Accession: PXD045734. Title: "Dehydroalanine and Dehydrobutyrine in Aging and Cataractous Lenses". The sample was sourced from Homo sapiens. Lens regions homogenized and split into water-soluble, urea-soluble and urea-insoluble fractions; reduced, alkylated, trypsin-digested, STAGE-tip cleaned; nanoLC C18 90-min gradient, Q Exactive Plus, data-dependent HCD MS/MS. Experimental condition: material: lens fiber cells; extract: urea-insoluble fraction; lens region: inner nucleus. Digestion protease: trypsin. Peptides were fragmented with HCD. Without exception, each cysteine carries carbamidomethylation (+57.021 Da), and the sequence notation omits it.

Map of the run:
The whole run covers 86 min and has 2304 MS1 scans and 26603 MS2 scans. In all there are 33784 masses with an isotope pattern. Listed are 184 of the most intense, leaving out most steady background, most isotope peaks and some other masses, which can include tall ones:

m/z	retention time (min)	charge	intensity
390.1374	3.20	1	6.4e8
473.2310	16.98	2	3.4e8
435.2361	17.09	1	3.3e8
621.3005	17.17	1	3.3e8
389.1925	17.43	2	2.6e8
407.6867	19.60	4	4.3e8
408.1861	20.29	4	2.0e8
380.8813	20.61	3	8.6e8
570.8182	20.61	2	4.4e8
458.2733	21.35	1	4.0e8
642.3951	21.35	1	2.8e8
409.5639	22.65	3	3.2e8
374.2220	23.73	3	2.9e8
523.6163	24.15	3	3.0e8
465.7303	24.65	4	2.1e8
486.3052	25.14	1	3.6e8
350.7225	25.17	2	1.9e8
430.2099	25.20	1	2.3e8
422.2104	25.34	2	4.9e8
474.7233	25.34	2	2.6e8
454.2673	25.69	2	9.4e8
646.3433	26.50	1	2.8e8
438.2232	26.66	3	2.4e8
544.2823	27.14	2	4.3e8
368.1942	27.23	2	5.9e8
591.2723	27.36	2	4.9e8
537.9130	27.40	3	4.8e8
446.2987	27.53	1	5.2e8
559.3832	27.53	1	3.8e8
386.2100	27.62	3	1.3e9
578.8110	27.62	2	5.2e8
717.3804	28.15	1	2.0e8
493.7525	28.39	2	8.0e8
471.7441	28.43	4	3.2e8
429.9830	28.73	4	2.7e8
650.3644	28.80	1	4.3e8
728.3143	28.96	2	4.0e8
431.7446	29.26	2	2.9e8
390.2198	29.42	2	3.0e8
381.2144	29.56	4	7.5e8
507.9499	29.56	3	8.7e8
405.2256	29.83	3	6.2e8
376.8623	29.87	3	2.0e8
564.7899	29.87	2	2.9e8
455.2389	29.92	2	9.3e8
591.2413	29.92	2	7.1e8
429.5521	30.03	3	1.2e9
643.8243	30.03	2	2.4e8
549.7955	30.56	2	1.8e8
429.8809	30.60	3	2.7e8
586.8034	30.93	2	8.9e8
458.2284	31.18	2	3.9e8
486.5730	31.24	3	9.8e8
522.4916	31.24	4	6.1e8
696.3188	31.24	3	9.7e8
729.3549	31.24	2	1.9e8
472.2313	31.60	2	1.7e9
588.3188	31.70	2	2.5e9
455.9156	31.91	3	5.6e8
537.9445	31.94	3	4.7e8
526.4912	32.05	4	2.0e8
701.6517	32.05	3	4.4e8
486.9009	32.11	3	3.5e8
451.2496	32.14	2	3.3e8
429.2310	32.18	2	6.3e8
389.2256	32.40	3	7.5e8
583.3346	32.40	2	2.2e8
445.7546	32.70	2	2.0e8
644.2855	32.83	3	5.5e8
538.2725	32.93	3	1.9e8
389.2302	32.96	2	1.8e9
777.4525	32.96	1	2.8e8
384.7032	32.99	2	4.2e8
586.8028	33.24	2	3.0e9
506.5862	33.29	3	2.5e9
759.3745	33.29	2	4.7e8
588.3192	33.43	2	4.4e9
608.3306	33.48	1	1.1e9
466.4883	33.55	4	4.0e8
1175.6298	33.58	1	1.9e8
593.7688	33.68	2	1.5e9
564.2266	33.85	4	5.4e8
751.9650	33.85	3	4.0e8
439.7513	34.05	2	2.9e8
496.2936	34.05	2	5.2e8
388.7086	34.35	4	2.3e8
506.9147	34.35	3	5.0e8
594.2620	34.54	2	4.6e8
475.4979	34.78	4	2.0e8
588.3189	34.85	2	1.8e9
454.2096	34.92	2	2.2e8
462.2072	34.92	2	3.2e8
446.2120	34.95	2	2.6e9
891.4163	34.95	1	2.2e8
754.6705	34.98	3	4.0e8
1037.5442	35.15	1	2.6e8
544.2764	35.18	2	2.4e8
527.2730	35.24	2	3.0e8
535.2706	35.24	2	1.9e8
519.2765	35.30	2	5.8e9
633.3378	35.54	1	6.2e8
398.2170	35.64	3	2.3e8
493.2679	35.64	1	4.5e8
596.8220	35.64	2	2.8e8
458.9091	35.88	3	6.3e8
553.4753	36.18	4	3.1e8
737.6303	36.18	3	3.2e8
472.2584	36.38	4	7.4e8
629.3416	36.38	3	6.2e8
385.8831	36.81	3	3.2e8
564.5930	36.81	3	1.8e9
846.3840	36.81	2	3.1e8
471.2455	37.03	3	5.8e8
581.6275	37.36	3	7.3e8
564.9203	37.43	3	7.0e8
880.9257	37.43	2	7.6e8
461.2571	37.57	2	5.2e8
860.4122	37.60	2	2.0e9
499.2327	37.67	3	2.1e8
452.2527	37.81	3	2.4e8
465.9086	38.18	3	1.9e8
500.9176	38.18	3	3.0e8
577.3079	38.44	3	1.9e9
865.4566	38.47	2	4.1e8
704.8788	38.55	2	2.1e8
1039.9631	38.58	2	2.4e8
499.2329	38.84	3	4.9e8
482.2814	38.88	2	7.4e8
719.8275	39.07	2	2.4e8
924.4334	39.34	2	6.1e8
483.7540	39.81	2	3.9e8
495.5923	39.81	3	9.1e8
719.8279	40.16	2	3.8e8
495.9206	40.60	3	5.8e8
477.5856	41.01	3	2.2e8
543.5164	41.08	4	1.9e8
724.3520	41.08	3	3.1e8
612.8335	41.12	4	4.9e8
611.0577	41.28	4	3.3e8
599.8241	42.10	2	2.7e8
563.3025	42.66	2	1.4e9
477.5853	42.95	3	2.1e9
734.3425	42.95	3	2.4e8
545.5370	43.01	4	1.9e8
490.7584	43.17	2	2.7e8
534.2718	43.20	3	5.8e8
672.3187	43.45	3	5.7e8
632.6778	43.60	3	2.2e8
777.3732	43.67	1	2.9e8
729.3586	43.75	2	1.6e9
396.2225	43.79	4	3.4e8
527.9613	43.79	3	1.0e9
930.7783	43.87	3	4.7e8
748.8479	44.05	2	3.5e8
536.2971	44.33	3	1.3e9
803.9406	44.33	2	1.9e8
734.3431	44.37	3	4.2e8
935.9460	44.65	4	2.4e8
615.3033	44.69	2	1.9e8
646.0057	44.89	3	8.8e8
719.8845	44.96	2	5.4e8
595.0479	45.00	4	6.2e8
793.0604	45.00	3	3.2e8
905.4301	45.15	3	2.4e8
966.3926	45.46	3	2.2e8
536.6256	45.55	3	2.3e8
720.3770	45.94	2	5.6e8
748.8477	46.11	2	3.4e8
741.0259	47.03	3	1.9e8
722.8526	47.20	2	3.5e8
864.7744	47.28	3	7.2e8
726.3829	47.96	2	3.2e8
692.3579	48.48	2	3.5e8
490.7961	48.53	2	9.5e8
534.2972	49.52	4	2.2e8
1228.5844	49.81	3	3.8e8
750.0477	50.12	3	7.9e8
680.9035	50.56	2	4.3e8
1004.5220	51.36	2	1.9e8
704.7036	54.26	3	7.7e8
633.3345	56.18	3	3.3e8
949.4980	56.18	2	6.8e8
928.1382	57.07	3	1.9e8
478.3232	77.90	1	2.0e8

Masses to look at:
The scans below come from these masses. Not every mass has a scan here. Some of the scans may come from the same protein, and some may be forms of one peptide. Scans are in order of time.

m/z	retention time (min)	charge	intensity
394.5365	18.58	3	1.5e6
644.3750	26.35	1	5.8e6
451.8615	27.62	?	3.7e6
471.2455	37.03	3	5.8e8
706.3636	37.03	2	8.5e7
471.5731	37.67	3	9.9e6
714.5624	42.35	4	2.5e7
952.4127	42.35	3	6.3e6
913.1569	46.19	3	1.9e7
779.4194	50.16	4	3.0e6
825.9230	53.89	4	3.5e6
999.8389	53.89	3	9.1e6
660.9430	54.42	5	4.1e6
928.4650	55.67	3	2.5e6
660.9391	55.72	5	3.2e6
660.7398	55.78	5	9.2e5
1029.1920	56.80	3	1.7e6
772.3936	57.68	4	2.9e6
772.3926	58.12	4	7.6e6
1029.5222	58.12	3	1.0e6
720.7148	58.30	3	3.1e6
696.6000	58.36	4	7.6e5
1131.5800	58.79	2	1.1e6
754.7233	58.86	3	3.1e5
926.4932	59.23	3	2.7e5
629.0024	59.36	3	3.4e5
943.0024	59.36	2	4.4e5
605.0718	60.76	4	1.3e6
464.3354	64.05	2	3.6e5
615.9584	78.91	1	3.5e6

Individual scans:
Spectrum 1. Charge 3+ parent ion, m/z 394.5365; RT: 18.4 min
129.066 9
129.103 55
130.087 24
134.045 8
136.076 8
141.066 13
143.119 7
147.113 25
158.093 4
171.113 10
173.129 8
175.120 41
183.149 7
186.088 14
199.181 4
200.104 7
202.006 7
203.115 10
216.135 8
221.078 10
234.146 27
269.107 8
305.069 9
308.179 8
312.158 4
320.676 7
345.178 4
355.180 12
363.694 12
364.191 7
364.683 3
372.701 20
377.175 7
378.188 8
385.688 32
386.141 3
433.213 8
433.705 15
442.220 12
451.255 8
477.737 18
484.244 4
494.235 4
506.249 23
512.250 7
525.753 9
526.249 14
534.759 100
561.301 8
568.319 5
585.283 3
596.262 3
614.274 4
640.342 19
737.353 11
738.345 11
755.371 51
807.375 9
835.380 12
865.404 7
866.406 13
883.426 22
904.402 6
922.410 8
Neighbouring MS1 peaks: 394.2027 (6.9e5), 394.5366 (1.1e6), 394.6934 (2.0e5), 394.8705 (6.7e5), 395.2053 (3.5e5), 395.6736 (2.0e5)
Assignments:
y1 +K 147.113
y2 +S 234.146
y4 +SY 484.244
y5 +R 640.342
y5++ 320.676
y6 +N(deam) 755.371
y6++ 378.188
y7 +Q 883.426
y7++ 442.220
y8++ +A 477.737
y9++ +G 506.249
y10++ +G 534.759
b2 +IG 171.113
y1-H2O 129.103
y1-NH3 130.087
y2-H2O 216.135
y6-H2O 737.353
y6-NH3 738.345
y7-NH3 866.406
y7-H2O++ 433.213
y7-NH3++ 433.705
y10-H2O++ 525.753
y10-NH3++ 526.249
a2 143.119
internal-GA 129.066
internal-GGA 186.088
internal-AQ 200.104
internal-RSYS 494.235
Y immonium 136.076
Potential peptides:
- IGGAQN(deam)RSYSK, firm
From: Macrophage migration inhibitory factor (MIF, P14174)

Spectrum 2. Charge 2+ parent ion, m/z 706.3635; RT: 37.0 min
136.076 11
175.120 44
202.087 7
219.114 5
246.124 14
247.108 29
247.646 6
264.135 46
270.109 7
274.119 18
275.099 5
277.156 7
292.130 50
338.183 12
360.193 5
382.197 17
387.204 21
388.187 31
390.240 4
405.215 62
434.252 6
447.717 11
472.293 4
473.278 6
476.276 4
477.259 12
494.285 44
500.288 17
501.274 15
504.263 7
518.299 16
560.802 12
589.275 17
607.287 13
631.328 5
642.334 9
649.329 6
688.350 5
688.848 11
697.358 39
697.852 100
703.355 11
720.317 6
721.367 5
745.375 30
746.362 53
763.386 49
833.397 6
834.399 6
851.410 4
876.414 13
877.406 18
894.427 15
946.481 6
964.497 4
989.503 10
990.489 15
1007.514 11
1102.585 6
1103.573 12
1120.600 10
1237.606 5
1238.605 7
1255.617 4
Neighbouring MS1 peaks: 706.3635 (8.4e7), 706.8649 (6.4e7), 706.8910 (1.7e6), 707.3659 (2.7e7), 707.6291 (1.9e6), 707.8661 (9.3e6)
Assignments:
y1 +R 175.120
y3 +YR 494.285
y6 +PGD 763.386
y6++ 382.197
y7 +M 894.427
y7++ 447.717
y8 +L 1007.514
y8++ 504.263
y9 +L 1120.600
y9++ 560.802
y10++ +Y 642.334
b2 +QY 292.130
b3 +L 405.215
b4 +L 518.299
b10 1237.606
y3-H2O 476.276
y3-NH3 477.259
y6-H2O 745.375
y6-NH3 746.362
y7-H2O 876.414
y7-NH3 877.406
y8-H2O 989.503
y8-NH3 990.489
y9-H2O 1102.585
y9-NH3 1103.573
b2-H2O 274.119
b3-H2O 387.204
b3-NH3 388.187
b4-H2O 500.288
b4-NH3 501.274
b5-H2O 631.328
a2 264.135
precursor-H2O++ 697.358
precursor-NH3++ 697.852
internal-PGD 270.109
internal-YL 277.156
internal-YLL 390.240
internal-PGDYR 589.275
Y immonium 136.076
b10 iso1 1238.605
Potential peptides:
- QYLLMPGDYRR, good
From: Gamma-crystallin D (CRYGD, P07320)

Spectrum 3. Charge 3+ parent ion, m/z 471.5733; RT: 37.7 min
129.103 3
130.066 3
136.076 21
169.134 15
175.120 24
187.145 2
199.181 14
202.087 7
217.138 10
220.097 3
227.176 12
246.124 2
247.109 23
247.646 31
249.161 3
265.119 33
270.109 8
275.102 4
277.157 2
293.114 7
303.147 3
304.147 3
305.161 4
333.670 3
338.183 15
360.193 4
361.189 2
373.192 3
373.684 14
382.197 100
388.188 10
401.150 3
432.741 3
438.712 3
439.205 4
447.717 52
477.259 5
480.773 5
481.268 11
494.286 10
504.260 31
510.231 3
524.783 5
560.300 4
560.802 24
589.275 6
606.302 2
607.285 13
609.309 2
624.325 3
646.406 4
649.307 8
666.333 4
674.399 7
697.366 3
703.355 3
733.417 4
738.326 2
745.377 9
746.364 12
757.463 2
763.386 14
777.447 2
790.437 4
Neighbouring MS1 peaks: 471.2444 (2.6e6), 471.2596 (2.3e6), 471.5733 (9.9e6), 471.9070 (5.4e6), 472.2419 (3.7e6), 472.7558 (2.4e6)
Against scan 2, the neutral mass is about 0.99 Da heavier. Shared peaks include scan 2's y1, y3, y6, y6++, y7++, y8++ and y9++. Shifted by that mass: that scan's b2 to 293.114.
Assignments:
y1 +R 175.120
y3 +YR 494.286
y3++ 247.646
y4 +D 609.309
y4++ 305.161
y5 +G 666.333
y5++ 333.670
y6 +P 763.386
y6++ 382.197
y7++ +M 447.717
y8++ +L 504.260
y9++ +L 560.802
b2 +Q(deam)Y 293.114
y3-NH3 477.259
y5-NH3 649.307
y6-H2O 745.377
y6-NH3 746.364
y6-H2O++ 373.192
y6-NH3++ 373.684
y7-H2O++ 438.712
y7-NH3++ 439.205
b2-H2O 275.102
b3-H2O 388.188
a2 265.119
internal-LL-CO 199.181
internal-LL 227.176
internal-YL-CO 249.161
internal-PGD 270.109
internal-YL 277.157
internal-MPGD 401.150
internal-PGDYR 589.275
Y immonium 136.076
Potential peptides:
- Q(deam)YLLMPGDYRR, firm
From: Gamma-crystallin D (CRYGD, P07320)

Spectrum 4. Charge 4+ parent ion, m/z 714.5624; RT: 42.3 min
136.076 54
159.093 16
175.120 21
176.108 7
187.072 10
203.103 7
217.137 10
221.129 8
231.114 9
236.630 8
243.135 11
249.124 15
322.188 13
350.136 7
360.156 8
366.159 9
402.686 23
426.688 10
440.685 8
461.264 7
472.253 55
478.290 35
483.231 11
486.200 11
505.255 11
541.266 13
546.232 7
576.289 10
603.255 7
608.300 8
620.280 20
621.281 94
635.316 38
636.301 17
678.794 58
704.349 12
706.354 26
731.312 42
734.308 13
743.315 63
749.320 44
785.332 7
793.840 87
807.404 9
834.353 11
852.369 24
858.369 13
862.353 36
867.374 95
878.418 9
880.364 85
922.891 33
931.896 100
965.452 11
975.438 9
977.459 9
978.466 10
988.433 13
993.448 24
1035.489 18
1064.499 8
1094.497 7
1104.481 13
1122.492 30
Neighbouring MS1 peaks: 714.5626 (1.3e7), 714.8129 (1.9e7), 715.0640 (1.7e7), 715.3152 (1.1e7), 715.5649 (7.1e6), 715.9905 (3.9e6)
Assignments:
y1 +R 175.120
y2 +F 322.188
y3 +R 478.290
y8++ 541.266
y9++ +C 621.281
y10++ +D 678.794
y11++ +E 743.315
y12++ +T 793.840
y13++ +F 867.374
y14++ +E 931.896
y15++ +I 988.433
b6 749.320
b7 +M 880.364
b7++ 440.685
b8 +I 993.448
b9 +E 1122.492
y3-NH3 461.264
y4-NH3 576.289
y5-NH3 704.349
y7-NH3 977.459
y8-NH3 1064.499
y11-H2O++ 734.308
y12-NH3++ 785.332
y13-H2O++ 858.369
y14-H2O++ 922.891
b4-H2O 546.232
b5-H2O 603.255
b6-H2O 731.312
b6-H2O++ 366.159
b7-H2O 862.353
b8-H2O 975.438
b9-H2O 1104.481
a7 852.369
a8 965.452
a9 1094.497
internal-FT-CO 221.129
internal-FT-H2O 231.114
internal-IE 243.135
internal-FT 249.124
internal-YRGQ 505.255
Y immonium 136.076
y7-NH3 iso1 978.466
Potential peptides:
- EDYRGQMIEFTEDCSCLQDRFR, firm
From: Gamma-crystallin D (CRYGD, P07320)

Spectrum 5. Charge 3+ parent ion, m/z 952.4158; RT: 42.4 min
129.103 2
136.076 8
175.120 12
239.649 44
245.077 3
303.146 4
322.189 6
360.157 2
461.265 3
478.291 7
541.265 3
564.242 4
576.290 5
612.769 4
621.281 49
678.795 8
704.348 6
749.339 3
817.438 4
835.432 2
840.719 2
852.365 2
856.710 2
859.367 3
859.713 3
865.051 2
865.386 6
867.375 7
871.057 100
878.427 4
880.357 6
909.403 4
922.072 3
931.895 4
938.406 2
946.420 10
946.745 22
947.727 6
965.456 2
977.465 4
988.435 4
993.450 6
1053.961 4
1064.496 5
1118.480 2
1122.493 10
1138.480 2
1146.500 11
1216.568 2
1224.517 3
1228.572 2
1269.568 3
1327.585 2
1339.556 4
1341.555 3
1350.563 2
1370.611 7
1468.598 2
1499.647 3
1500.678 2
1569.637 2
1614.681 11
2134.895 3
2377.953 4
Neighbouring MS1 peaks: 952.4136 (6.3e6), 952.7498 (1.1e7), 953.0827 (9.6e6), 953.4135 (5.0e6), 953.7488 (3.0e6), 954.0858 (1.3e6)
The same neutral mass as scan 4, in a different charge state and at about the same time. The peaks in common include that scan's y2, y3, y8++, y9++, y10++, y13++, y14++ and y15++.
Assignments:
y1 +R 175.120
y2 +F 322.189
y3 +R 478.291
y3++ 239.649
y8++ 541.265
y9++ +C 621.281
y10++ +D 678.795
y13++ +FTE 867.375
y14++ +E 931.895
y15++ +I 988.435
y16++ +M 1053.961
y18++ +GQ 1146.500
y20+++ +YR 871.057
y21+++ +D 909.403
b2 +ED 245.077
b4 +YR 564.242
b7 +GQM 880.357
b8 +I 993.450
b9 +E 1122.493
b10 +F 1269.568
b11 +T 1370.611
b12 +E 1499.647
b13 +D 1614.681
b19 2377.953
y3-NH3 461.265
y4-NH3 576.290
y5-NH3 704.348
y6-NH3 817.438
y7-NH3 977.465
y8-NH3 1064.496
y9-NH3++ 612.769
y10-NH3 1339.556
y11-NH3 1468.598
y12-NH3 1569.637
a7 852.365
a8 965.456
precursor-H2O+++ 946.420
precursor-NH3+++ 946.745
Y immonium 136.076
Potential peptides:
- EDYRGQMIEFTEDCSCLQDRFR, firm
From: Gamma-crystallin D (CRYGD, P07320)

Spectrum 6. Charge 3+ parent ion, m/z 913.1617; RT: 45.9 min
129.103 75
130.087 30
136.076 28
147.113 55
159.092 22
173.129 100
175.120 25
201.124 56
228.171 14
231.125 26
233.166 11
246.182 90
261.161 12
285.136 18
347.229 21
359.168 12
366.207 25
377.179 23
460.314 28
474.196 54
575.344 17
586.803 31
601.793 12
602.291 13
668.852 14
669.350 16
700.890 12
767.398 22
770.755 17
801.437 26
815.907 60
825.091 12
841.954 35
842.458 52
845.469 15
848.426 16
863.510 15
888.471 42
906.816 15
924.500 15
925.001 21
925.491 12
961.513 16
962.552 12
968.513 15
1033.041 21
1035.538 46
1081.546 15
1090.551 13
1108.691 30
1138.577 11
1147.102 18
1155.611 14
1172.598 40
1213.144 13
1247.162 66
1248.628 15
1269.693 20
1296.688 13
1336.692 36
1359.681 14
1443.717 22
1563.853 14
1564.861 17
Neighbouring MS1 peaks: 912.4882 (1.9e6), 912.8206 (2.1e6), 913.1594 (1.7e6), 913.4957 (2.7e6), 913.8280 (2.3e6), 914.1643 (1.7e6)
Assignments: nothing assigned
Potential peptides: no reliable match
Some peaks fit a peptide that may have been co-isolated: SDRDKFVIFLDVKHFSPEDLTVK (3+, m/z 912.49): y1 147.113, y2 246.182, y3 347.229, b3 359.168, y4 460.314, b4 474.196, y5 575.344, b5 602.291, y7 801.437, b7 848.426, y8 888.471, b8 961.513, y9 1035.538, y10 1172.598, b11 1336.692, b13 1563.853

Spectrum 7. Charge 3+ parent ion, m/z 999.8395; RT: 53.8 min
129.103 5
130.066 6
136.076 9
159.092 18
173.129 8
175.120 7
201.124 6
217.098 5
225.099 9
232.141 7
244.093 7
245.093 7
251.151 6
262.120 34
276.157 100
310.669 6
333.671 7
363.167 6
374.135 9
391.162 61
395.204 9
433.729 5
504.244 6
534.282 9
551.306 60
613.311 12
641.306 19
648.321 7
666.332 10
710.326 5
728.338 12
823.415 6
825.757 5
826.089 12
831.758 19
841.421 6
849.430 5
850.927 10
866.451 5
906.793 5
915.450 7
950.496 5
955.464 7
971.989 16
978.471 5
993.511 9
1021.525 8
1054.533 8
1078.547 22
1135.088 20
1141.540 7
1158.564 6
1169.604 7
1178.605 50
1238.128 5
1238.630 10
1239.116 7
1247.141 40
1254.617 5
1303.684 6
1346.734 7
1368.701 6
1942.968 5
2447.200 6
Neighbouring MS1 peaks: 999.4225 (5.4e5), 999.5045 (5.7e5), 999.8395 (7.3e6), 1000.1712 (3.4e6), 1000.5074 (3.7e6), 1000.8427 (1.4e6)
Assignments:
y1 +R 175.120
y2 +G 232.141
y4 +YR 551.306
y4++ 276.157
y5 +N(deam) 666.332
y5++ 333.671
y7 +LS 866.451
y7++ 433.729
y9 +YE 1158.564
y14++ 850.927
y15++ +E 915.450
y16 +L 1942.968
y16++ 971.989
y17++ +V 1021.525
y18++ +N 1078.547
y19++ +L 1135.088
y20++ +S 1178.605
y21++ +H 1247.141
y22++ +I 1303.684
b2 +FN 262.120
b3 +E 391.162
b4 +I 504.244
b5 +H 641.306
b6 +S 728.338
b7 +L 841.421
b8 +N 955.464
b9 +V 1054.533
y4-NH3 534.282
y7-NH3 849.430
y8-NH3 978.471
y9-NH3 1141.540
y10-NH3 1254.617
y20-H2O++ 1169.604
y21-H2O++ 1238.128
y21-NH3++ 1238.630
b2-NH3 245.093
b3-NH3 374.135
b6-H2O 710.326
b7-H2O 823.415
a3 363.167
a5 613.311
precursor-H2O+++ 993.511
internal-SL-CO 173.129
internal-SL 201.124
internal-HS 225.099
internal-NE 244.093
internal-IH 251.151
Y immonium 136.076
W immonium 159.092
Potential peptides:
- FNEIHSLNVLEGSWVLYELSN(deam)YRGR isolated at M+1, good
From: Gamma-crystallin D (CRYGD, P07320)

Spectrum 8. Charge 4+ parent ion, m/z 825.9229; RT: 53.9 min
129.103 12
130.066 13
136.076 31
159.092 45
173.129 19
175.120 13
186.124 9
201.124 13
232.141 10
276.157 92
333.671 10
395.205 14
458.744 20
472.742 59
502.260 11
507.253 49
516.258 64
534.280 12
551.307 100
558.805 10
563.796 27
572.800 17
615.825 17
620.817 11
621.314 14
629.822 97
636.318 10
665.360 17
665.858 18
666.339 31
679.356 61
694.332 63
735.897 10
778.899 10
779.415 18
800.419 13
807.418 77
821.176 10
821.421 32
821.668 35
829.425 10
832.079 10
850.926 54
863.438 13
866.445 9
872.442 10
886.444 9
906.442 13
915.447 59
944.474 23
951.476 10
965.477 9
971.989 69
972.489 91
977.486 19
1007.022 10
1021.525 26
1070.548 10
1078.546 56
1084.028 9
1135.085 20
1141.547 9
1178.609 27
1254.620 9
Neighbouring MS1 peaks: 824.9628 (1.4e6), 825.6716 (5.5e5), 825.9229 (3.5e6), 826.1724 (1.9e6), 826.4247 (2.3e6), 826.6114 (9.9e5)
Assignments:
y1 +R 175.120
y2 +G 232.141
y4 +YR 551.307
y4++ 276.157
y5 +N(deam) 666.339
y5++ 333.671
y7 +LS 866.445
y10++ +LYE 636.318
y12++ +WV 778.899
y14++ +GS 850.926
y15++ +E 915.447
y16++ +L 971.989
y17++ +V 1021.525
y18++ +N 1078.546
y19++ +L 1135.085
y20++ +S 1178.609
b5 694.332
b6 +I 807.418
b7 +H 944.474
b7++ 472.742
b8++ +S 516.258
b9++ +L 572.800
b10++ +N 629.822
b11++ +V 679.356
b12++ +L 735.897
b13++ +E 800.419
b15++ +GS 872.442
y4-NH3 534.280
y8-H2O 977.486
y10-NH3 1254.620
y15-H2O++ 906.442
b6-H2O++ 395.205
b8-H2O++ 507.253
b9-H2O++ 563.796
b10-H2O++ 620.817
b10-NH3++ 621.314
b15-H2O++ 863.438
precursor-H2O++++ 821.176
precursor-NH3++++ 821.421
internal-SL-CO 173.129
internal-SL 201.124
Y immonium 136.076
W immonium 159.092
precursor-NH3++++ iso1 821.668
y16++ iso1 972.489
Potential peptides:
- FRFNEIHSLNVLEGSWVLYELSN(deam)YRGR isolated at M+1, good
From: Gamma-crystallin D (CRYGD, P07320)

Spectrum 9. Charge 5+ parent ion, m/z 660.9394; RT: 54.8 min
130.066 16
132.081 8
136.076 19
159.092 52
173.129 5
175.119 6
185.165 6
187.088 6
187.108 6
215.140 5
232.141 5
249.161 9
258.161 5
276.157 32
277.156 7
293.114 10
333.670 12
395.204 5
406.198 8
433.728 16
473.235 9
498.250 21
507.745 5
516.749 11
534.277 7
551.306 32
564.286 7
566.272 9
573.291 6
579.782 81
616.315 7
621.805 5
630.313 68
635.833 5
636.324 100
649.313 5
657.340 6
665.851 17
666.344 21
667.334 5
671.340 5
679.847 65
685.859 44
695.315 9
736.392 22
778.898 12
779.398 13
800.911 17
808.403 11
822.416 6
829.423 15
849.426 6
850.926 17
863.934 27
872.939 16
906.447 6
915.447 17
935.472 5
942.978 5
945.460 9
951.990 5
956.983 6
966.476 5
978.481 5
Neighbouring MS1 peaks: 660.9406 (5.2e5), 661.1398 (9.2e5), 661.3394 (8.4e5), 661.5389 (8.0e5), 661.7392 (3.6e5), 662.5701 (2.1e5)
Assignments:
y1 +R 175.119
y2 +G 232.141
y4 +YR 551.306
y4++ 276.157
y5++ +N(deam) 333.670
y7++ +LS 433.728
y8++ +E 498.250
y9++ +Y 579.782
y10++ +L 636.324
y11++ +V 685.859
y12++ +W 778.898
y13++ +S 822.416
y14++ +G 850.926
y15++ +E 915.447
b4 566.272
b5 +E 695.315
b6 +I 808.403
b7 +H 945.460
b7++ 473.235
b8++ +S 516.749
b9++ +L 573.291
b10++ +N 630.313
b11++ +V 679.847
b12++ +L 736.392
b13++ +E 800.911
b13+++ 534.277
b14++ +G 829.423
b15++ +S 872.939
y5-NH3 649.313
y7-NH3 849.426
y15-H2O++ 906.447
b8-H2O++ 507.745
b9-H2O++ 564.286
b10-NH3++ 621.805
b11-NH3++ 671.340
b15-H2O++ 863.934
precursor-H2O^5 657.340
internal-LY-CO 249.161
internal-LY 277.156
internal-YE 293.114
internal-LYE 406.198
Y immonium 136.076
W immonium 159.092
y12++ iso1 779.398
Potential peptides:
- FRFN(deam)EIHSLNVLEGSWVLYELSN(deam)YRGR, good
From: Gamma-crystallin D (CRYGD, P07320)

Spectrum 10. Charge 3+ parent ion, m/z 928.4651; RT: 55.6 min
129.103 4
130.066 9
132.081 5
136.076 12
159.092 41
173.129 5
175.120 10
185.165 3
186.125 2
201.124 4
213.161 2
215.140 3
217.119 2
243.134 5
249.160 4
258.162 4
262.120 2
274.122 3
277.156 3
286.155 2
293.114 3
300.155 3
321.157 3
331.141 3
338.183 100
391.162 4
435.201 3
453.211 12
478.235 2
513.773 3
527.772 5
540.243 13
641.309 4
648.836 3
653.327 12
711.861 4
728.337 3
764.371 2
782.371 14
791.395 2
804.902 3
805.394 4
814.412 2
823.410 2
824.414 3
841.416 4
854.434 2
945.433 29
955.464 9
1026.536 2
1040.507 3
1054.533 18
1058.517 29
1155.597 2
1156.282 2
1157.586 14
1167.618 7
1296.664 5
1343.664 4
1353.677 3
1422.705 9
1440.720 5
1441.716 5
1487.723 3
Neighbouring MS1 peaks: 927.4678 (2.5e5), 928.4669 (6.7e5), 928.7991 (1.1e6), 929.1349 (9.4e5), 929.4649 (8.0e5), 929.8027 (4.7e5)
Assignments:
y1 +R 175.120
y2 +Y 338.183
y3 +N(deam) 453.211
y4 +S 540.243
y5 +L 653.327
y6 +E 782.371
y7 +Y 945.433
y8 +L 1058.517
y9 +V 1157.586
y10 +W 1343.664
y12 +GS 1487.723
b2 +FN 262.120
b3 +E 391.162
b5 +IH 641.309
b5++ 321.157
b6 +S 728.337
b7 +L 841.416
b8 +N 955.464
b8++ 478.235
b9 +V 1054.533
b9++ 527.772
b10 +L 1167.618
b11 +E 1296.664
b11++ 648.836
b12 +G 1353.677
b13 +S 1440.720
y3-H2O 435.201
y8-H2O 1040.507
b7-H2O 823.410
b13-H2O 1422.705
b13-H2O++ 711.861
b14-H2O++ 804.902
b14-NH3++ 805.394
b15-H2O++ 854.434
a9 1026.536
internal-SL-CO 173.129
internal-VL-CO 185.165
internal-SL 201.124
internal-VL 213.161
internal-EI-CO 215.140
internal-EI 243.134
internal-LY-CO 249.160
internal-WV-CO 258.162
internal-SW 274.122
internal-LY 277.156
internal-WV 286.155
internal-YE 293.114
internal-LEG 300.155
internal-GSW 331.141
Y immonium 136.076
W immonium 159.092
b13 iso1 1441.716
Potential peptides:
- FNEIHSLNVLEGSWVLYELSN(deam)YR, firm
From: Gamma-crystallin D (CRYGD, P07320)

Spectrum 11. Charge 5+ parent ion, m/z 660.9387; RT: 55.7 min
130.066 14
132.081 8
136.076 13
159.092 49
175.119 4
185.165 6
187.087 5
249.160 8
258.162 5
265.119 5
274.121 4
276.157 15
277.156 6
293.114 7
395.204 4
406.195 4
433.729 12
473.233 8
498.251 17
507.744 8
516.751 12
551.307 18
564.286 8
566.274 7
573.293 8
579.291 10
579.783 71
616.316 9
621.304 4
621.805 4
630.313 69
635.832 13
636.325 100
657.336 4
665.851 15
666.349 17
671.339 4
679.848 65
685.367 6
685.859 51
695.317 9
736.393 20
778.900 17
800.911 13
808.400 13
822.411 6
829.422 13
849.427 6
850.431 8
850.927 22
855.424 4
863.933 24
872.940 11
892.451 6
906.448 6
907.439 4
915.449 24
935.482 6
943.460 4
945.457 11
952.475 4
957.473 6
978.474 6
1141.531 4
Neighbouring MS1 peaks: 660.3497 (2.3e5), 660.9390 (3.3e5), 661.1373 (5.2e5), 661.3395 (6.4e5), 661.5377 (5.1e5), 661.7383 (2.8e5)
Same precursor as scan 9. The peaks in common include scan 9's y8++, y9++, y10++, y11++, y12++, y13++, y14++ and y15++.
Assignments:
y1 +R 175.119
y4 +YRG 551.307
y4++ 276.157
y7++ +LSN(deam) 433.729
y8++ +E 498.251
y9++ +Y 579.783
y10++ +L 636.325
y11++ +V 685.859
y12++ +W 778.900
y13++ +S 822.411
y14++ +G 850.927
y15++ +E 915.449
b4 566.274
b5 +E 695.317
b6 +I 808.400
b7 +H 945.457
b7++ 473.233
b8++ +S 516.751
b9++ +L 573.293
b10++ +N 630.313
b11++ +V 679.848
b12++ +L 736.393
b13++ +E 800.911
b14++ +G 829.422
b15++ +S 872.940
y7-NH3 849.427
y8-NH3 978.474
y9-NH3 1141.531
y15-H2O++ 906.448
b8-H2O++ 507.744
b9-H2O++ 564.286
b10-H2O++ 621.304
b10-NH3++ 621.805
b11-NH3++ 671.339
b15-H2O++ 863.933
b16-NH3++ 957.473
precursor-H2O^5 657.336
internal-LY-CO 249.160
internal-YE-CO 265.119
internal-SW 274.121
internal-LY 277.156
internal-YE 293.114
internal-LYE 406.195
Y immonium 136.076
W immonium 159.092
Potential peptides:
- FRFN(deam)EIHSLNVLEGSWVLYELSN(deam)YRGR, good
From: Gamma-crystallin D (CRYGD, P07320)

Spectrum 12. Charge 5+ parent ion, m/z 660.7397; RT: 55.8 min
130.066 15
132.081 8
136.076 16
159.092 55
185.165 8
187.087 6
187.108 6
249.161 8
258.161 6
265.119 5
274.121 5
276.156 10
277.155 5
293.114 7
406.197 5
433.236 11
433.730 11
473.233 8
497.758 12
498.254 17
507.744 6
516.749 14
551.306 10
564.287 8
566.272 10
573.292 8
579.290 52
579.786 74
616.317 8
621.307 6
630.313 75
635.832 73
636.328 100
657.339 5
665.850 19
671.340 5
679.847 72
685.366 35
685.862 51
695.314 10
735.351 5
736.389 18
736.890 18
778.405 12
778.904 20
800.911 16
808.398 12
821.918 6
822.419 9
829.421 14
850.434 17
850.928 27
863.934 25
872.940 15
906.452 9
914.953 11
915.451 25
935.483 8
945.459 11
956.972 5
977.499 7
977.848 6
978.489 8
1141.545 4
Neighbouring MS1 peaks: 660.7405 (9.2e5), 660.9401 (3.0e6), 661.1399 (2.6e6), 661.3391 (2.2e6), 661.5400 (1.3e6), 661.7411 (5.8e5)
Compared with scan 11, the neutral mass is about 1.00 Da lighter. Recurring here: that scan's b10++, b11++, b12++, b13++, b14++, b15++, y4 and y4++. Moved by the same mass, divided by the ion's charge: that scan's y7++ to 433.236, y8++ to 497.758, y9++ to 579.290, y10++ to 635.832, y11++ to 685.366.
Assignments:
y4 551.306
y4++ 276.156
y7++ +LSN 433.236
y8++ +E 497.758
y9++ +Y 579.290
y10++ +L 635.832
y11++ +V 685.366
y12++ +W 778.405
y13++ +S 821.918
y14++ +G 850.434
y15++ +E 914.953
b4 566.272
b5 +E 695.314
b6 +I 808.398
b7 +H 945.459
b7++ 473.233
b8++ +S 516.749
b9++ +L 573.292
b10++ +N 630.313
b11++ +V 679.847
b12++ +L 736.389
b13++ +E 800.911
b14++ +G 829.421
b15++ +S 872.940
y6-NH3 735.351
b8-H2O++ 507.744
b9-H2O++ 564.287
b10-H2O++ 621.307
b11-NH3++ 671.340
b15-H2O++ 863.934
b16-H2O++ 956.972
precursor-NH3^5 657.339
internal-LY-CO 249.161
internal-YE-CO 265.119
internal-SW 274.121
internal-LY 277.155
internal-YE 293.114
internal-LYE 406.197
Y immonium 136.076
W immonium 159.092
y10++ iso1 636.328
y11++ iso1 685.862
b12++ iso1 736.890
y12++ iso1 778.904
y13++ iso1 822.419
y14++ iso1 850.928
Potential peptides:
- FRFN(deam)EIHSLNVLEGSWVLYELSNYRGR, good
From: Gamma-crystallin D (CRYGD, P07320)

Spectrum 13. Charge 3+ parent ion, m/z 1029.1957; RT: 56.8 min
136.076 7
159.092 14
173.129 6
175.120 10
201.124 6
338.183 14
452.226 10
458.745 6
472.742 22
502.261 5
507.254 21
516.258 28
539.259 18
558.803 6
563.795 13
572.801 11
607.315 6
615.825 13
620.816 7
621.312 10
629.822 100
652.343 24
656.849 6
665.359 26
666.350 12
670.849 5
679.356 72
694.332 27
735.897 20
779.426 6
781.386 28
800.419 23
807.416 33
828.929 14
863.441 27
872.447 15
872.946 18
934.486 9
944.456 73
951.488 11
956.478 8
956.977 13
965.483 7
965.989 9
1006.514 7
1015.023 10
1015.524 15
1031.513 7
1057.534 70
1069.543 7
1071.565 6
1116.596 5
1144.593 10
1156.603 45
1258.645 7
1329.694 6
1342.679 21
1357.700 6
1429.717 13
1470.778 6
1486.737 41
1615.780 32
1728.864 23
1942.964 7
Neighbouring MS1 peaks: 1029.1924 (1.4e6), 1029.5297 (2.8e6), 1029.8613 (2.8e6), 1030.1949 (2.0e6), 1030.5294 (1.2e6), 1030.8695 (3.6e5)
Assignments:
y1 +R 175.120
y2 +Y 338.183
y3 +N 452.226
y4 +S 539.259
y5 +L 652.343
y6 +E 781.386
y8 +LY 1057.534
y9 +V 1156.603
y10 +W 1342.679
y11 +S 1429.717
y12 +G 1486.737
y13 +E 1615.780
y14 +L 1728.864
b5 694.332
b6 +I 807.416
b7++ +H 472.742
b8 +S 1031.513
b8++ 516.258
b9 +L 1144.593
b9++ 572.801
b10 +N 1258.645
b10++ 629.822
b11 +V 1357.700
b11++ 679.356
b12 +L 1470.778
b12++ 735.897
b13++ +E 800.419
b14++ +G 828.929
b15++ +S 872.447
b16++ +W 965.483
b17++ +V 1015.023
b18++ +L 1071.565
b8-H2O++ 507.254
b9-H2O++ 563.795
b10-H2O++ 620.816
b10-NH3++ 621.312
b11-NH3++ 670.849
b15-H2O++ 863.441
b16-H2O++ 956.478
b16-NH3++ 956.977
b17-NH3++ 1006.514
a6 779.426
a9 1116.596
internal-SL-CO 173.129
internal-SL 201.124
Y immonium 136.076
W immonium 159.092
b15++ iso1 872.946
b16++ iso1 965.989
b17++ iso1 1015.524
Potential peptides:
- FRFNEIHSLNVLEGSWVLYELSNYR, firm
From: Gamma-crystallin D (CRYGD, P07320)

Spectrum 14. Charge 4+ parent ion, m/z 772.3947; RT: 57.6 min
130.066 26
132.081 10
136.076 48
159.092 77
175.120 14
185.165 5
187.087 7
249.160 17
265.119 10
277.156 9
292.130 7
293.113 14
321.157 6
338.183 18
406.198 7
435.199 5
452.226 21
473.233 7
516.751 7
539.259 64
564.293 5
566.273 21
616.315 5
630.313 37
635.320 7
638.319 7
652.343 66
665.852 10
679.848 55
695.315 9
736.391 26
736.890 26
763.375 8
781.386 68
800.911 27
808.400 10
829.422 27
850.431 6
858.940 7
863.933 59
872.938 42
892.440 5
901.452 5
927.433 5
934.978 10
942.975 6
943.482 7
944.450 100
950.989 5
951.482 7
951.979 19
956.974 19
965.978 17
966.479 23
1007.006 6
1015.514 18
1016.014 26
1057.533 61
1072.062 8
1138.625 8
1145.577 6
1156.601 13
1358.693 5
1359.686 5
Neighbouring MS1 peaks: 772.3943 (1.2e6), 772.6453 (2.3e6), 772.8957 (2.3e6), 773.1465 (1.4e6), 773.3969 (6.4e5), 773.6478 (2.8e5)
Compared with scan 13, this peptide measures about 0.98 Da heavier. Recurring here: scan 13's y1, y2, y3, y4, y5, y6, y8 and y9. Shifted by that mass, divided by the ion's charge: that scan's b5 to 695.315, b6 to 808.400, b7++ to 473.233, b8++ to 516.751, b9 to 1145.577.
Assignments:
y1 +R 175.120
y2 +Y 338.183
y3 +N 452.226
y4 +S 539.259
y5 +L 652.343
y6 +E 781.386
y7 +Y 944.450
y8 +L 1057.533
y9 +V 1156.601
b4 566.273
b5 +E 695.315
b6 +I 808.400
b7++ +H 473.233
b8++ +S 516.751
b9 +L 1145.577
b10++ +N 630.313
b11 +V 1358.693
b11++ 679.848
b12++ +L 736.391
b13++ +E 800.911
b14++ +G 829.422
b15++ +S 872.938
b16++ +W 965.978
b17++ +V 1015.514
b18++ +L 1072.062
y2-NH3 321.157
y3-NH3 435.199
y5-NH3 635.320
y6-H2O 763.375
b15-H2O++ 863.933
b16-H2O++ 956.974
b17-NH3++ 1007.006
internal-LY-CO 249.160
internal-YE-CO 265.119
internal-LY 277.156
internal-YE 293.113
internal-LYE 406.198
Y immonium 136.076
W immonium 159.092
b12++ iso1 736.890
b16++ iso1 966.479
b17++ iso1 1016.014
b11 iso1 1359.686
Potential peptides:
- FRFN(deam)EIHSLNVLEGSWVLYELSNYR, good
From: Gamma-crystallin D (CRYGD, P07320)

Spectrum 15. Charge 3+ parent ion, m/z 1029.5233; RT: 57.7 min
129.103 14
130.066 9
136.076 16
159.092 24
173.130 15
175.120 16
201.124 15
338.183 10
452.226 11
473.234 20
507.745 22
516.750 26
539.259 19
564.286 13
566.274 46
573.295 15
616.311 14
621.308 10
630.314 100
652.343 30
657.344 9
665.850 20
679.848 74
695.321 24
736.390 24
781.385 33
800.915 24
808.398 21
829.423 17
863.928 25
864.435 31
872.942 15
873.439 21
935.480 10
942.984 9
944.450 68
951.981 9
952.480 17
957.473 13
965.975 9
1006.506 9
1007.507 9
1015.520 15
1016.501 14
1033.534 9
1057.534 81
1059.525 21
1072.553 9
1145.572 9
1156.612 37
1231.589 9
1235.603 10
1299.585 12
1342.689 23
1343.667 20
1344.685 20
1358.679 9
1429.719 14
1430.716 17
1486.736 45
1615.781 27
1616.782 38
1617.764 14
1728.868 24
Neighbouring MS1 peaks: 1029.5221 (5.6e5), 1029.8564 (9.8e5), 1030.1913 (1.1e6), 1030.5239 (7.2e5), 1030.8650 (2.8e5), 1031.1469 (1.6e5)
The same neutral mass as scan 14, in a different charge state and at about the same time. Shared peaks include that scan's y2, y3, y4, y5, y6, y7, y8 and y9.
Assignments:
y1 +R 175.120
y2 +Y 338.183
y3 +N 452.226
y4 +S 539.259
y5 +L 652.343
y6 +E 781.385
y7 +Y 944.450
y8 +L 1057.534
y9 +V 1156.612
y10 +W 1342.689
y11 +S 1429.719
y12 +G 1486.736
y13 +E 1615.781
y14 +L 1728.868
b4 566.274
b5 +E 695.321
b6 +I 808.398
b7++ +H 473.234
b8++ +S 516.750
b9 +L 1145.572
b9++ 573.295
b10++ +N 630.314
b11 +V 1358.679
b11++ 679.848
b12++ +L 736.390
b13++ +E 800.915
b14++ +G 829.423
b15++ +S 872.942
b16++ +W 965.975
b17++ +V 1015.520
b8-H2O++ 507.745
b9-H2O++ 564.286
b10-H2O++ 621.308
b15-H2O++ 863.928
b15-NH3++ 864.435
b16-NH3++ 957.473
b17-H2O++ 1006.506
internal-SL-CO 173.130
internal-SL 201.124
Y immonium 136.076
W immonium 159.092
b15++ iso1 873.439
y11 iso1 1430.716
y13 iso1 1616.782
Potential peptides:
- FRFN(deam)EIHSLNVLEGSWVLYELSNYR, firm
From: Gamma-crystallin D (CRYGD, P07320)

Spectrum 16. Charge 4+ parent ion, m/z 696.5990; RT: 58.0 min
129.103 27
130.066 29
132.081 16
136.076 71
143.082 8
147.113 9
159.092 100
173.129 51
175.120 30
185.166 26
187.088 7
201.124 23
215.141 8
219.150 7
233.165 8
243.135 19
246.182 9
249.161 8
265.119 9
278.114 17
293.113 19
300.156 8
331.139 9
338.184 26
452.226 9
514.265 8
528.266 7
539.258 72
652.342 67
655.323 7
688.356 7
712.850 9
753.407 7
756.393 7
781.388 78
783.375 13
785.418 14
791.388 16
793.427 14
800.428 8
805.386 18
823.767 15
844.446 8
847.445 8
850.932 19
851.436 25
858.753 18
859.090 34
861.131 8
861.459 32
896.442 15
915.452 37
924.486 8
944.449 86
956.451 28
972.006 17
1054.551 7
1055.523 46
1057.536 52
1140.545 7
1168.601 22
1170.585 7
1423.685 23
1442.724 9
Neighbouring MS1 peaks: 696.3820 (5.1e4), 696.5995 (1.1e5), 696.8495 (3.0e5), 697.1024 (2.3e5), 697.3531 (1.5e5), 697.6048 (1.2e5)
Relative to scan 15, the neutral mass is about 303.18 Da lighter. Shared peaks include that scan's y1, y2, y3, y4, y5, y6, y7 and y8. Shifted by that mass, divided by the ion's charge: that scan's b11++ to 528.266 (b9++ here).
Assignments:
y1 +R 175.120
y2 +Y 338.184
y3 +N 452.226
y4 +S 539.258
y5 +L 652.342
y6 +E 781.388
y7 +Y 944.449
y8 +L 1057.536
b8 956.451
b9 +V 1055.523
b9++ 528.266
b10 +L 1168.601
b13-H2O 1423.685
b14-H2O++ 805.386
internal-SL-CO 173.129
internal-SL 201.124
internal-EI-CO 215.141
internal-EI 243.135
internal-YE-CO 265.119
internal-NY 278.114
internal-YE 293.113
internal-LEG 300.156
internal-GSW 331.139
Y immonium 136.076
W immonium 159.092
Potential peptides:
- FN(deam)EIHSLNVLEGSWVLYELSNYR, fair
- FNEIHSLN(deam)VLEGSWVLYELSNYR, speculative
From: Gamma-crystallin D (CRYGD, P07320)

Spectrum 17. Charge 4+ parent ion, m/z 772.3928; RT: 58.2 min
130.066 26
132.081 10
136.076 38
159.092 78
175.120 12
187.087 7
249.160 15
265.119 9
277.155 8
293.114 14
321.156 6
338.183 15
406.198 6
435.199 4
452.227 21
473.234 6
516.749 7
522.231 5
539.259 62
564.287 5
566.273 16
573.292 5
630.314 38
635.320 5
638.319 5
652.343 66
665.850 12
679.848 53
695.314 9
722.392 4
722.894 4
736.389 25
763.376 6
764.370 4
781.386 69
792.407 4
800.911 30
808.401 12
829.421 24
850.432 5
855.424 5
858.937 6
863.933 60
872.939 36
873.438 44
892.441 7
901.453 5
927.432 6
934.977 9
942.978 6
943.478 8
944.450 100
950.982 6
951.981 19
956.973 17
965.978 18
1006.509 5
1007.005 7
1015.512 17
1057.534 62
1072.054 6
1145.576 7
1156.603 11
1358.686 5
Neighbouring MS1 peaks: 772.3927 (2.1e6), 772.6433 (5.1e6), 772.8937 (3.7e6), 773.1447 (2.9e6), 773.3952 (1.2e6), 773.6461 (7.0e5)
Same neutral mass as scan 15, in a different charge state. The peaks in common include scan 15's y2, y3, y4, y5, y6, y7, y8 and y9.
Assignments:
y1 +R 175.120
y2 +Y 338.183
y3 +N 452.227
y4 +S 539.259
y5 +L 652.343
y6 +E 781.386
y7 +Y 944.450
y8 +L 1057.534
y9 +V 1156.603
b4 566.273
b5 +E 695.314
b6 +I 808.401
b7++ +H 473.234
b8++ +S 516.749
b9 +L 1145.576
b9++ 573.292
b10++ +N 630.314
b11 +V 1358.686
b11++ 679.848
b12++ +L 736.389
b13++ +E 800.911
b14++ +G 829.421
b15++ +S 872.939
b16++ +W 965.978
b17++ +V 1015.512
b18++ +L 1072.054
y2-NH3 321.156
y3-NH3 435.199
y4-NH3 522.231
y5-NH3 635.320
y6-H2O 763.376
b9-H2O++ 564.287
b15-H2O++ 863.933
b16-H2O++ 956.973
b17-H2O++ 1006.509
b17-NH3++ 1007.005
internal-LY-CO 249.160
internal-YE-CO 265.119
internal-LY 277.155
internal-YE 293.114
internal-LYE 406.198
Y immonium 136.076
W immonium 159.092
b15++ iso1 873.438
Potential peptides:
- FRFN(deam)EIHSLNVLEGSWVLYELSNYR, good
From: Gamma-crystallin D (CRYGD, P07320)

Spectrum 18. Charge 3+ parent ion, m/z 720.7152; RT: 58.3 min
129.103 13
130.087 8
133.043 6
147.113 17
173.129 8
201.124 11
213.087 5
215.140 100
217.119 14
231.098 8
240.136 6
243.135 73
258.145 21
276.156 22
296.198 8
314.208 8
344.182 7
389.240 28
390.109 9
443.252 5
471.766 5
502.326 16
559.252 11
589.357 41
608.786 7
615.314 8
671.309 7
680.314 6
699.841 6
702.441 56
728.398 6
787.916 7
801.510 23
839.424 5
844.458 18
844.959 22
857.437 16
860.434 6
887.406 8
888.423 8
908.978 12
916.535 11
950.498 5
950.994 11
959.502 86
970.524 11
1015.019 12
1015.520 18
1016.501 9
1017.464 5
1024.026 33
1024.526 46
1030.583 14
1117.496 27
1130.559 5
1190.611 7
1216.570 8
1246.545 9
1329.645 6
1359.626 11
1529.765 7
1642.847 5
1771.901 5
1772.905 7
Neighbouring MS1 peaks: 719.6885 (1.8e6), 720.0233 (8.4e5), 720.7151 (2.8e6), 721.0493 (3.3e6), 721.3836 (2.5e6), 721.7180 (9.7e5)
Assignments:
y1 +K 147.113
y2 +E 276.156
y3 +L 389.240
y4 +L 502.326
y5 +S 589.357
y6 +L 702.441
y7 +V 801.510
y8 +D 916.535
y9 +N 1030.583
y10 +C 1190.611
y13++ +RDI 787.916
y14++ +L 844.458
y15++ +E 908.978
y16++ +T 959.502
y17++ +E 1024.026
b2 +IE 243.135
b3 +T 344.182
b7 857.437
b8 +I 970.524
b9 +C 1130.559
b11 +ND 1359.626
b11++ 680.314
b15 1771.901
y1-H2O 129.103
y1-NH3 130.087
y2-H2O 258.145
y16-H2O++ 950.498
y16-NH3++ 950.994
y17-H2O++ 1015.019
y17-NH3++ 1015.520
b7-H2O 839.424
b11-H2O++ 671.309
a2 215.140
internal-LS-CO 173.129
internal-LS 201.124
internal-ET-H2O 213.087
internal-ET 231.098
internal-LSL-H2O 296.198
internal-LSL 314.208
internal-CND 390.109
internal-SLLE 443.252
C(cam) immonium 133.043
y14++ iso1 844.959
y17++ iso1 1024.526
b15 iso1 1772.905
Potential peptides:
- IETELRDICNDVLSLLEK, firm
From: 14-3-3 protein zeta/delta (YWHAZ, P63104)

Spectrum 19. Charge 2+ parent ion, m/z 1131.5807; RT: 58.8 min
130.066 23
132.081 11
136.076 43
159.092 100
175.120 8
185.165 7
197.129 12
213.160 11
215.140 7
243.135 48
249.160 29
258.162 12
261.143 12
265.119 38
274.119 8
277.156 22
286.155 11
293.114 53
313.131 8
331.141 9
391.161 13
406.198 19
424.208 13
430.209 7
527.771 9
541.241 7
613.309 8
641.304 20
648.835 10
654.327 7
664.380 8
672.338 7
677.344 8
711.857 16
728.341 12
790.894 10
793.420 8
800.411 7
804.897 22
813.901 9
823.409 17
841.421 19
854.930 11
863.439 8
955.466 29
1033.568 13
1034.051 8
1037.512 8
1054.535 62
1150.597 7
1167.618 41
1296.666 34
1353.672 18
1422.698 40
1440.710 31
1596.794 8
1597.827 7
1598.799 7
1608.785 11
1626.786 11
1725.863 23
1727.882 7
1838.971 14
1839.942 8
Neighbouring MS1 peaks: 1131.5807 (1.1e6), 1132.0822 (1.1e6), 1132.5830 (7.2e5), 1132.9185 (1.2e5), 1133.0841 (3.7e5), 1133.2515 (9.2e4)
Compared with scan 10, the neutral mass is about 521.23 Da lighter. Shared peaks include scan 10's b8, b9, b9++, b10, b11, b11++, b12 and b13. Shifted by that mass: scan 10's y6 to 261.143 (y2 here), y7 to 424.208 (y3 here).
Assignments:
y2 +EL 261.143
y3 +Y 424.208
b3 +FNE 391.161
b5 +IH 641.304
b6 +S 728.341
b7 +L 841.421
b8 +N 955.466
b9 +V 1054.535
b9++ 527.771
b10 +L 1167.618
b11 +E 1296.666
b11++ 648.835
b12 +G 1353.672
b12++ 677.344
b13 +S 1440.710
b14 +W 1626.786
b14++ 813.901
b15 +V 1725.863
b15++ 863.439
y2-H2O 243.135
y3-H2O 406.198
b7-H2O 823.409
b9-NH3 1037.512
b10-NH3 1150.597
b13-H2O 1422.698
b13-H2O++ 711.857
b14-H2O 1608.785
b14-H2O++ 804.897
b15-NH3++ 854.930
a5 613.309
a14 1598.799
internal-VL-CO 185.165
internal-VL 213.160
internal-LY-CO 249.160
internal-WV-CO 258.162
internal-YE-CO 265.119
internal-SW 274.119
internal-LY 277.156
internal-WV 286.155
internal-YE 293.114
internal-GSW-H2O 313.131
internal-GSW 331.141
internal-GSWV 430.209
Y immonium 136.076
W immonium 159.092
Potential peptides:
- FNEIHSLNVLEGSWVLYEL, firm
From: Gamma-crystallin D (CRYGD, P07320)

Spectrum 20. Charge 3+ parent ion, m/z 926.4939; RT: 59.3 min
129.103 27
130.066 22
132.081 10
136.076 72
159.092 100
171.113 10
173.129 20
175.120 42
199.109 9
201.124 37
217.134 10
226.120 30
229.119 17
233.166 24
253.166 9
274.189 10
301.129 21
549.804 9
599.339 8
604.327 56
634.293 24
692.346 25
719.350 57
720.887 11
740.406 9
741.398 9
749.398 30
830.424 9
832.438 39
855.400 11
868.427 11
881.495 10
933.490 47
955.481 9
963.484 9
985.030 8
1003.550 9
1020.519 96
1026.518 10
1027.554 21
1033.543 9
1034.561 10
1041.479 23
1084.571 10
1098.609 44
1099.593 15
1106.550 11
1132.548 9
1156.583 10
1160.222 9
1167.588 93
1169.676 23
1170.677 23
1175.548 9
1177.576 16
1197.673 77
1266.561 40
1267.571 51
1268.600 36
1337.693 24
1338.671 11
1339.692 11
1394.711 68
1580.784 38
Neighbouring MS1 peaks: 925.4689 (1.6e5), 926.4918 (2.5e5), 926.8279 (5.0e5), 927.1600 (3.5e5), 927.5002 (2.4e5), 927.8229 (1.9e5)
Assignments:
y1 +R 175.120
y2 +V 274.189
y5 +CGL 604.327
y6 +D 719.350
y7 +I 832.438
y8 +T 933.490
y9 +S 1020.519
y10 +F 1167.588
y12 +GL 1337.693
y13 +G 1394.711
y14 +W 1580.784
y21++ 1106.550
b10 1027.554
b11 +A 1098.609
b11++ 549.804
b12 +V 1197.673
b12++ 599.339
b14++ +WG 720.887
b15++ +G 749.398
b2-NH3 253.166
b15-H2O++ 740.406
a12 1169.676
internal-IG 171.113
internal-ID-CO 201.124
internal-PQ 226.120
internal-ID 229.119
internal-WGG 301.129
W immonium 159.092
a12 iso1 1170.677
Potential peptides:
- IRAPQIGGSFAVWGGLFSTIDCGLVR, firm
From: Mitochondrial import inner membrane translocase subunit Tim17-B (TIMM17B, O60830)

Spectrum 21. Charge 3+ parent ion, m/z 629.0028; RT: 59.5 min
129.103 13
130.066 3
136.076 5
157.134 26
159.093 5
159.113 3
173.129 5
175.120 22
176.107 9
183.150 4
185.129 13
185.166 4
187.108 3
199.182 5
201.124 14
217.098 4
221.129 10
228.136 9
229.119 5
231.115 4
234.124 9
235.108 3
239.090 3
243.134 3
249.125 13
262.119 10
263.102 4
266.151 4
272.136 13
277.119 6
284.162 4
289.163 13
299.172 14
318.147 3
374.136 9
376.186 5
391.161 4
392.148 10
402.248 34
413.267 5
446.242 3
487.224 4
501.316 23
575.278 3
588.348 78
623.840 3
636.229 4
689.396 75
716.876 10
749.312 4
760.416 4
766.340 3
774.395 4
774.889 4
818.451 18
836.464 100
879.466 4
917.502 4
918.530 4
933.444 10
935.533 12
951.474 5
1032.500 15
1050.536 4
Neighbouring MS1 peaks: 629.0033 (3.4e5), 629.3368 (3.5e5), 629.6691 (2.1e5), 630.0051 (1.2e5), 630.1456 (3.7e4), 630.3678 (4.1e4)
Assignments:
y1 +R 175.120
y2 +N 289.163
y3 +L 402.248
y4 +V 501.316
y5 +S 588.348
y6 +T 689.396
y7 +F 836.464
y8 +V 935.533
b2 +AL 185.129
b3 +N 299.172
b4 +F 446.242
b5 +E 575.278
y2-NH3 272.136
y7-H2O 818.451
b8-NH3 933.444
b9-NH3 1032.500
a2 157.134
internal-SV-CO 159.113
internal-SV 187.108
internal-DL-CO 201.124
internal-FT-CO 221.129
internal-LN 228.136
internal-DL 229.119
internal-FT-H2O 231.115
internal-NF-CO 234.124
internal-FD-CO 235.108
internal-FT 249.125
internal-NF 262.119
internal-FD 263.102
internal-FE 277.119
internal-EFD-H2O 374.136
internal-FDL 376.186
internal-NFE 391.161
internal-EFD 392.148
Potential peptides:
- ALNFEFDLVFTSVLNR, firm
From: Bisphosphoglycerate mutase (BPGM, P07738)

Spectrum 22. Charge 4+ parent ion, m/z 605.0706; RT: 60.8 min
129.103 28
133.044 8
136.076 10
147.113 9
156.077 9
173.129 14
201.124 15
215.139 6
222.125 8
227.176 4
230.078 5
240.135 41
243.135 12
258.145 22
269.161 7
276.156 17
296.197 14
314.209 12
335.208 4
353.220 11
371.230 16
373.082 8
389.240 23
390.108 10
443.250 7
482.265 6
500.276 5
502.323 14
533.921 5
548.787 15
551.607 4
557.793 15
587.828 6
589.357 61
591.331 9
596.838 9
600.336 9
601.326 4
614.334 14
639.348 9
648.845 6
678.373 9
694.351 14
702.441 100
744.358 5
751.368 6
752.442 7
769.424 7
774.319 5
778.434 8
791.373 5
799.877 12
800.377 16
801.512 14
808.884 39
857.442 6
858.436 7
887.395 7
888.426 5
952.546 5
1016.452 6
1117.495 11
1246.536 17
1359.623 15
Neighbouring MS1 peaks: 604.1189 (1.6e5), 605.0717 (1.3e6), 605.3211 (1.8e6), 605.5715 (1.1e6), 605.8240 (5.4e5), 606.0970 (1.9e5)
Compared with scan 18, the neutral mass is about 257.13 Da heavier. Shared peaks include scan 18's y1, y2, y3, y4, y5, y6 and y7. Moved by the same mass, divided by the ion's charge: that scan's b2 to 500.276 (b4 here), b3 to 601.326 (b5 here), b11++ to 808.884 (b13++ here).
Assignments:
y1 +K 147.113
y2 +E 276.156
y3 +L 389.240
y4 +L 502.323
y5 +S 589.357
y6 +L 702.441
y7 +V 801.512
b2 +EK 258.145
b3 +I 371.230
b4 +E 500.276
b5 +T 601.326
b9++ 557.793
b10++ +I 614.334
b11++ +C 694.351
b12++ +N 751.368
b13++ +D 808.884
y1-H2O 129.103
b2-H2O 240.135
b3-H2O 353.220
b4-H2O 482.265
b9-H2O++ 548.787
b13-H2O++ 799.877
b13-NH3++ 800.377
internal-LS-CO 173.129
internal-LS 201.124
internal-IE-CO 215.139
internal-LL 227.176
internal-ND 230.078
internal-IE 243.135
internal-LSL-H2O 296.197
internal-LSL 314.209
internal-CND 390.108
internal-SLLE 443.250
C(cam) immonium 133.044
Potential peptides:
- EKIETELRDICNDVLSLLEK, firm
From: 14-3-3 protein zeta/delta (YWHAZ, P63104)

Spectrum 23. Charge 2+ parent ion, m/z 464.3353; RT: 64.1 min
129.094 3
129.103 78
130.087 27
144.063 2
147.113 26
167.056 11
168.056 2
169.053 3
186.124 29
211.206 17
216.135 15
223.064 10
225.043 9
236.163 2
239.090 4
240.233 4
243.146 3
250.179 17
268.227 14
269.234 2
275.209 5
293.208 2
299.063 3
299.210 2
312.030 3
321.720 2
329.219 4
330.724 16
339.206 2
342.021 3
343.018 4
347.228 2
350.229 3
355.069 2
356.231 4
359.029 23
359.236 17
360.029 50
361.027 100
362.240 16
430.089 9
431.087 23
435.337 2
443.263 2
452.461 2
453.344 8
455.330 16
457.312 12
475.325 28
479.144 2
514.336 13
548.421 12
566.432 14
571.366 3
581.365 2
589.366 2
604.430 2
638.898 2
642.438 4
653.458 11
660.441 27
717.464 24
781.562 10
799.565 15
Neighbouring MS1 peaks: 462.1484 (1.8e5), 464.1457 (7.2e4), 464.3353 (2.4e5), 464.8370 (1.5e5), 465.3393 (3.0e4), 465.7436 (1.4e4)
Assignments:
y1 +K 147.113
y2 +K 275.209
y3 +S 362.240
y4 +L 475.325
y6 +GK 660.441
y6++ 330.724
b1 +(myr)-G 268.227
b3 +GK 453.344
b4 +L 566.432
b5 +S 653.458
b6 +K 781.562
y1-H2O 129.103
y1-NH3 130.087
y4-H2O 457.312
y5-H2O++ 293.208
y6-H2O 642.438
y6-H2O++ 321.720
b3-H2O 435.337
b4-H2O 548.421
a1 240.233
precursor-H2O++ 455.330
internal-GKL 299.210
internal-KLS 329.219
Potential peptides:
- (myr)-GGKLSKK, good
From: Brain acid soluble protein 1 (BASP1, P80723)

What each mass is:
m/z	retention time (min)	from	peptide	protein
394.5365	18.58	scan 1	IGGAQN(deam)RSYSK	MIF
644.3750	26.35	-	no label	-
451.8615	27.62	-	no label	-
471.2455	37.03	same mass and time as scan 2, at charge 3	QYLLMPGDYRR	CRYGD
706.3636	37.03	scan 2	QYLLMPGDYRR	CRYGD
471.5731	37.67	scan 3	Q(deam)YLLMPGDYRR	CRYGD
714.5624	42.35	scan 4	EDYRGQMIEFTEDCSCLQDRFR	CRYGD
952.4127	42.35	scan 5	EDYRGQMIEFTEDCSCLQDRFR	CRYGD
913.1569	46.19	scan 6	no label	-
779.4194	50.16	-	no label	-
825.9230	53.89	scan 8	FRFNEIHSLNVLEGSWVLYELSN(deam)YRGR isolated at M+1	CRYGD
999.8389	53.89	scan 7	FNEIHSLNVLEGSWVLYELSN(deam)YRGR isolated at M+1	CRYGD
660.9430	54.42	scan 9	FRFN(deam)EIHSLNVLEGSWVLYELSN(deam)YRGR	CRYGD
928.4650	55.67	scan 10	FNEIHSLNVLEGSWVLYELSN(deam)YR	CRYGD
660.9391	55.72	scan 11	FRFN(deam)EIHSLNVLEGSWVLYELSN(deam)YRGR	CRYGD
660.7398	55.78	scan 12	FRFN(deam)EIHSLNVLEGSWVLYELSNYRGR	CRYGD
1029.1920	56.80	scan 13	FRFNEIHSLNVLEGSWVLYELSNYR	CRYGD
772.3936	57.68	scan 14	FRFN(deam)EIHSLNVLEGSWVLYELSNYR	CRYGD
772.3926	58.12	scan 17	FRFN(deam)EIHSLNVLEGSWVLYELSNYR	CRYGD
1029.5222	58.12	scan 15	FRFN(deam)EIHSLNVLEGSWVLYELSNYR	CRYGD
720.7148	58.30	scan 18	IETELRDICNDVLSLLEK	YWHAZ
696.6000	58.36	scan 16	FN(deam)EIHSLNVLEGSWVLYELSNYR (site uncertain)	CRYGD
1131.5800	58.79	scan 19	FNEIHSLNVLEGSWVLYEL	CRYGD
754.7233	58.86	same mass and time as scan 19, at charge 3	FNEIHSLNVLEGSWVLYEL	CRYGD
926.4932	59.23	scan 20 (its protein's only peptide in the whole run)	IRAPQIGGSFAVWGGLFSTIDCGLVR	TIMM17B (rests on one peptide)
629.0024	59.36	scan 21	ALNFEFDLVFTSVLNR	BPGM
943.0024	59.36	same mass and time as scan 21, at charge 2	ALNFEFDLVFTSVLNR	BPGM
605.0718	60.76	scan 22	EKIETELRDICNDVLSLLEK	YWHAZ
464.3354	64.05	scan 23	(myr)-GGKLSKK	BASP1
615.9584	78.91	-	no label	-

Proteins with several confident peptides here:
- Scans 2, 3, 4, 5, 7, 8, 9, 10, 11, 12, 13, 14, 15, 16, 17 and 19: 7 peptides of Gamma-crystallin D (CRYGD, P07320). These scans cover residues 96-153 of its 174 residues.
- Scans 18 and 22: 2 peptides of 14-3-3 protein zeta/delta (YWHAZ, P63104). These scans cover residues 84-103 of its 245 residues.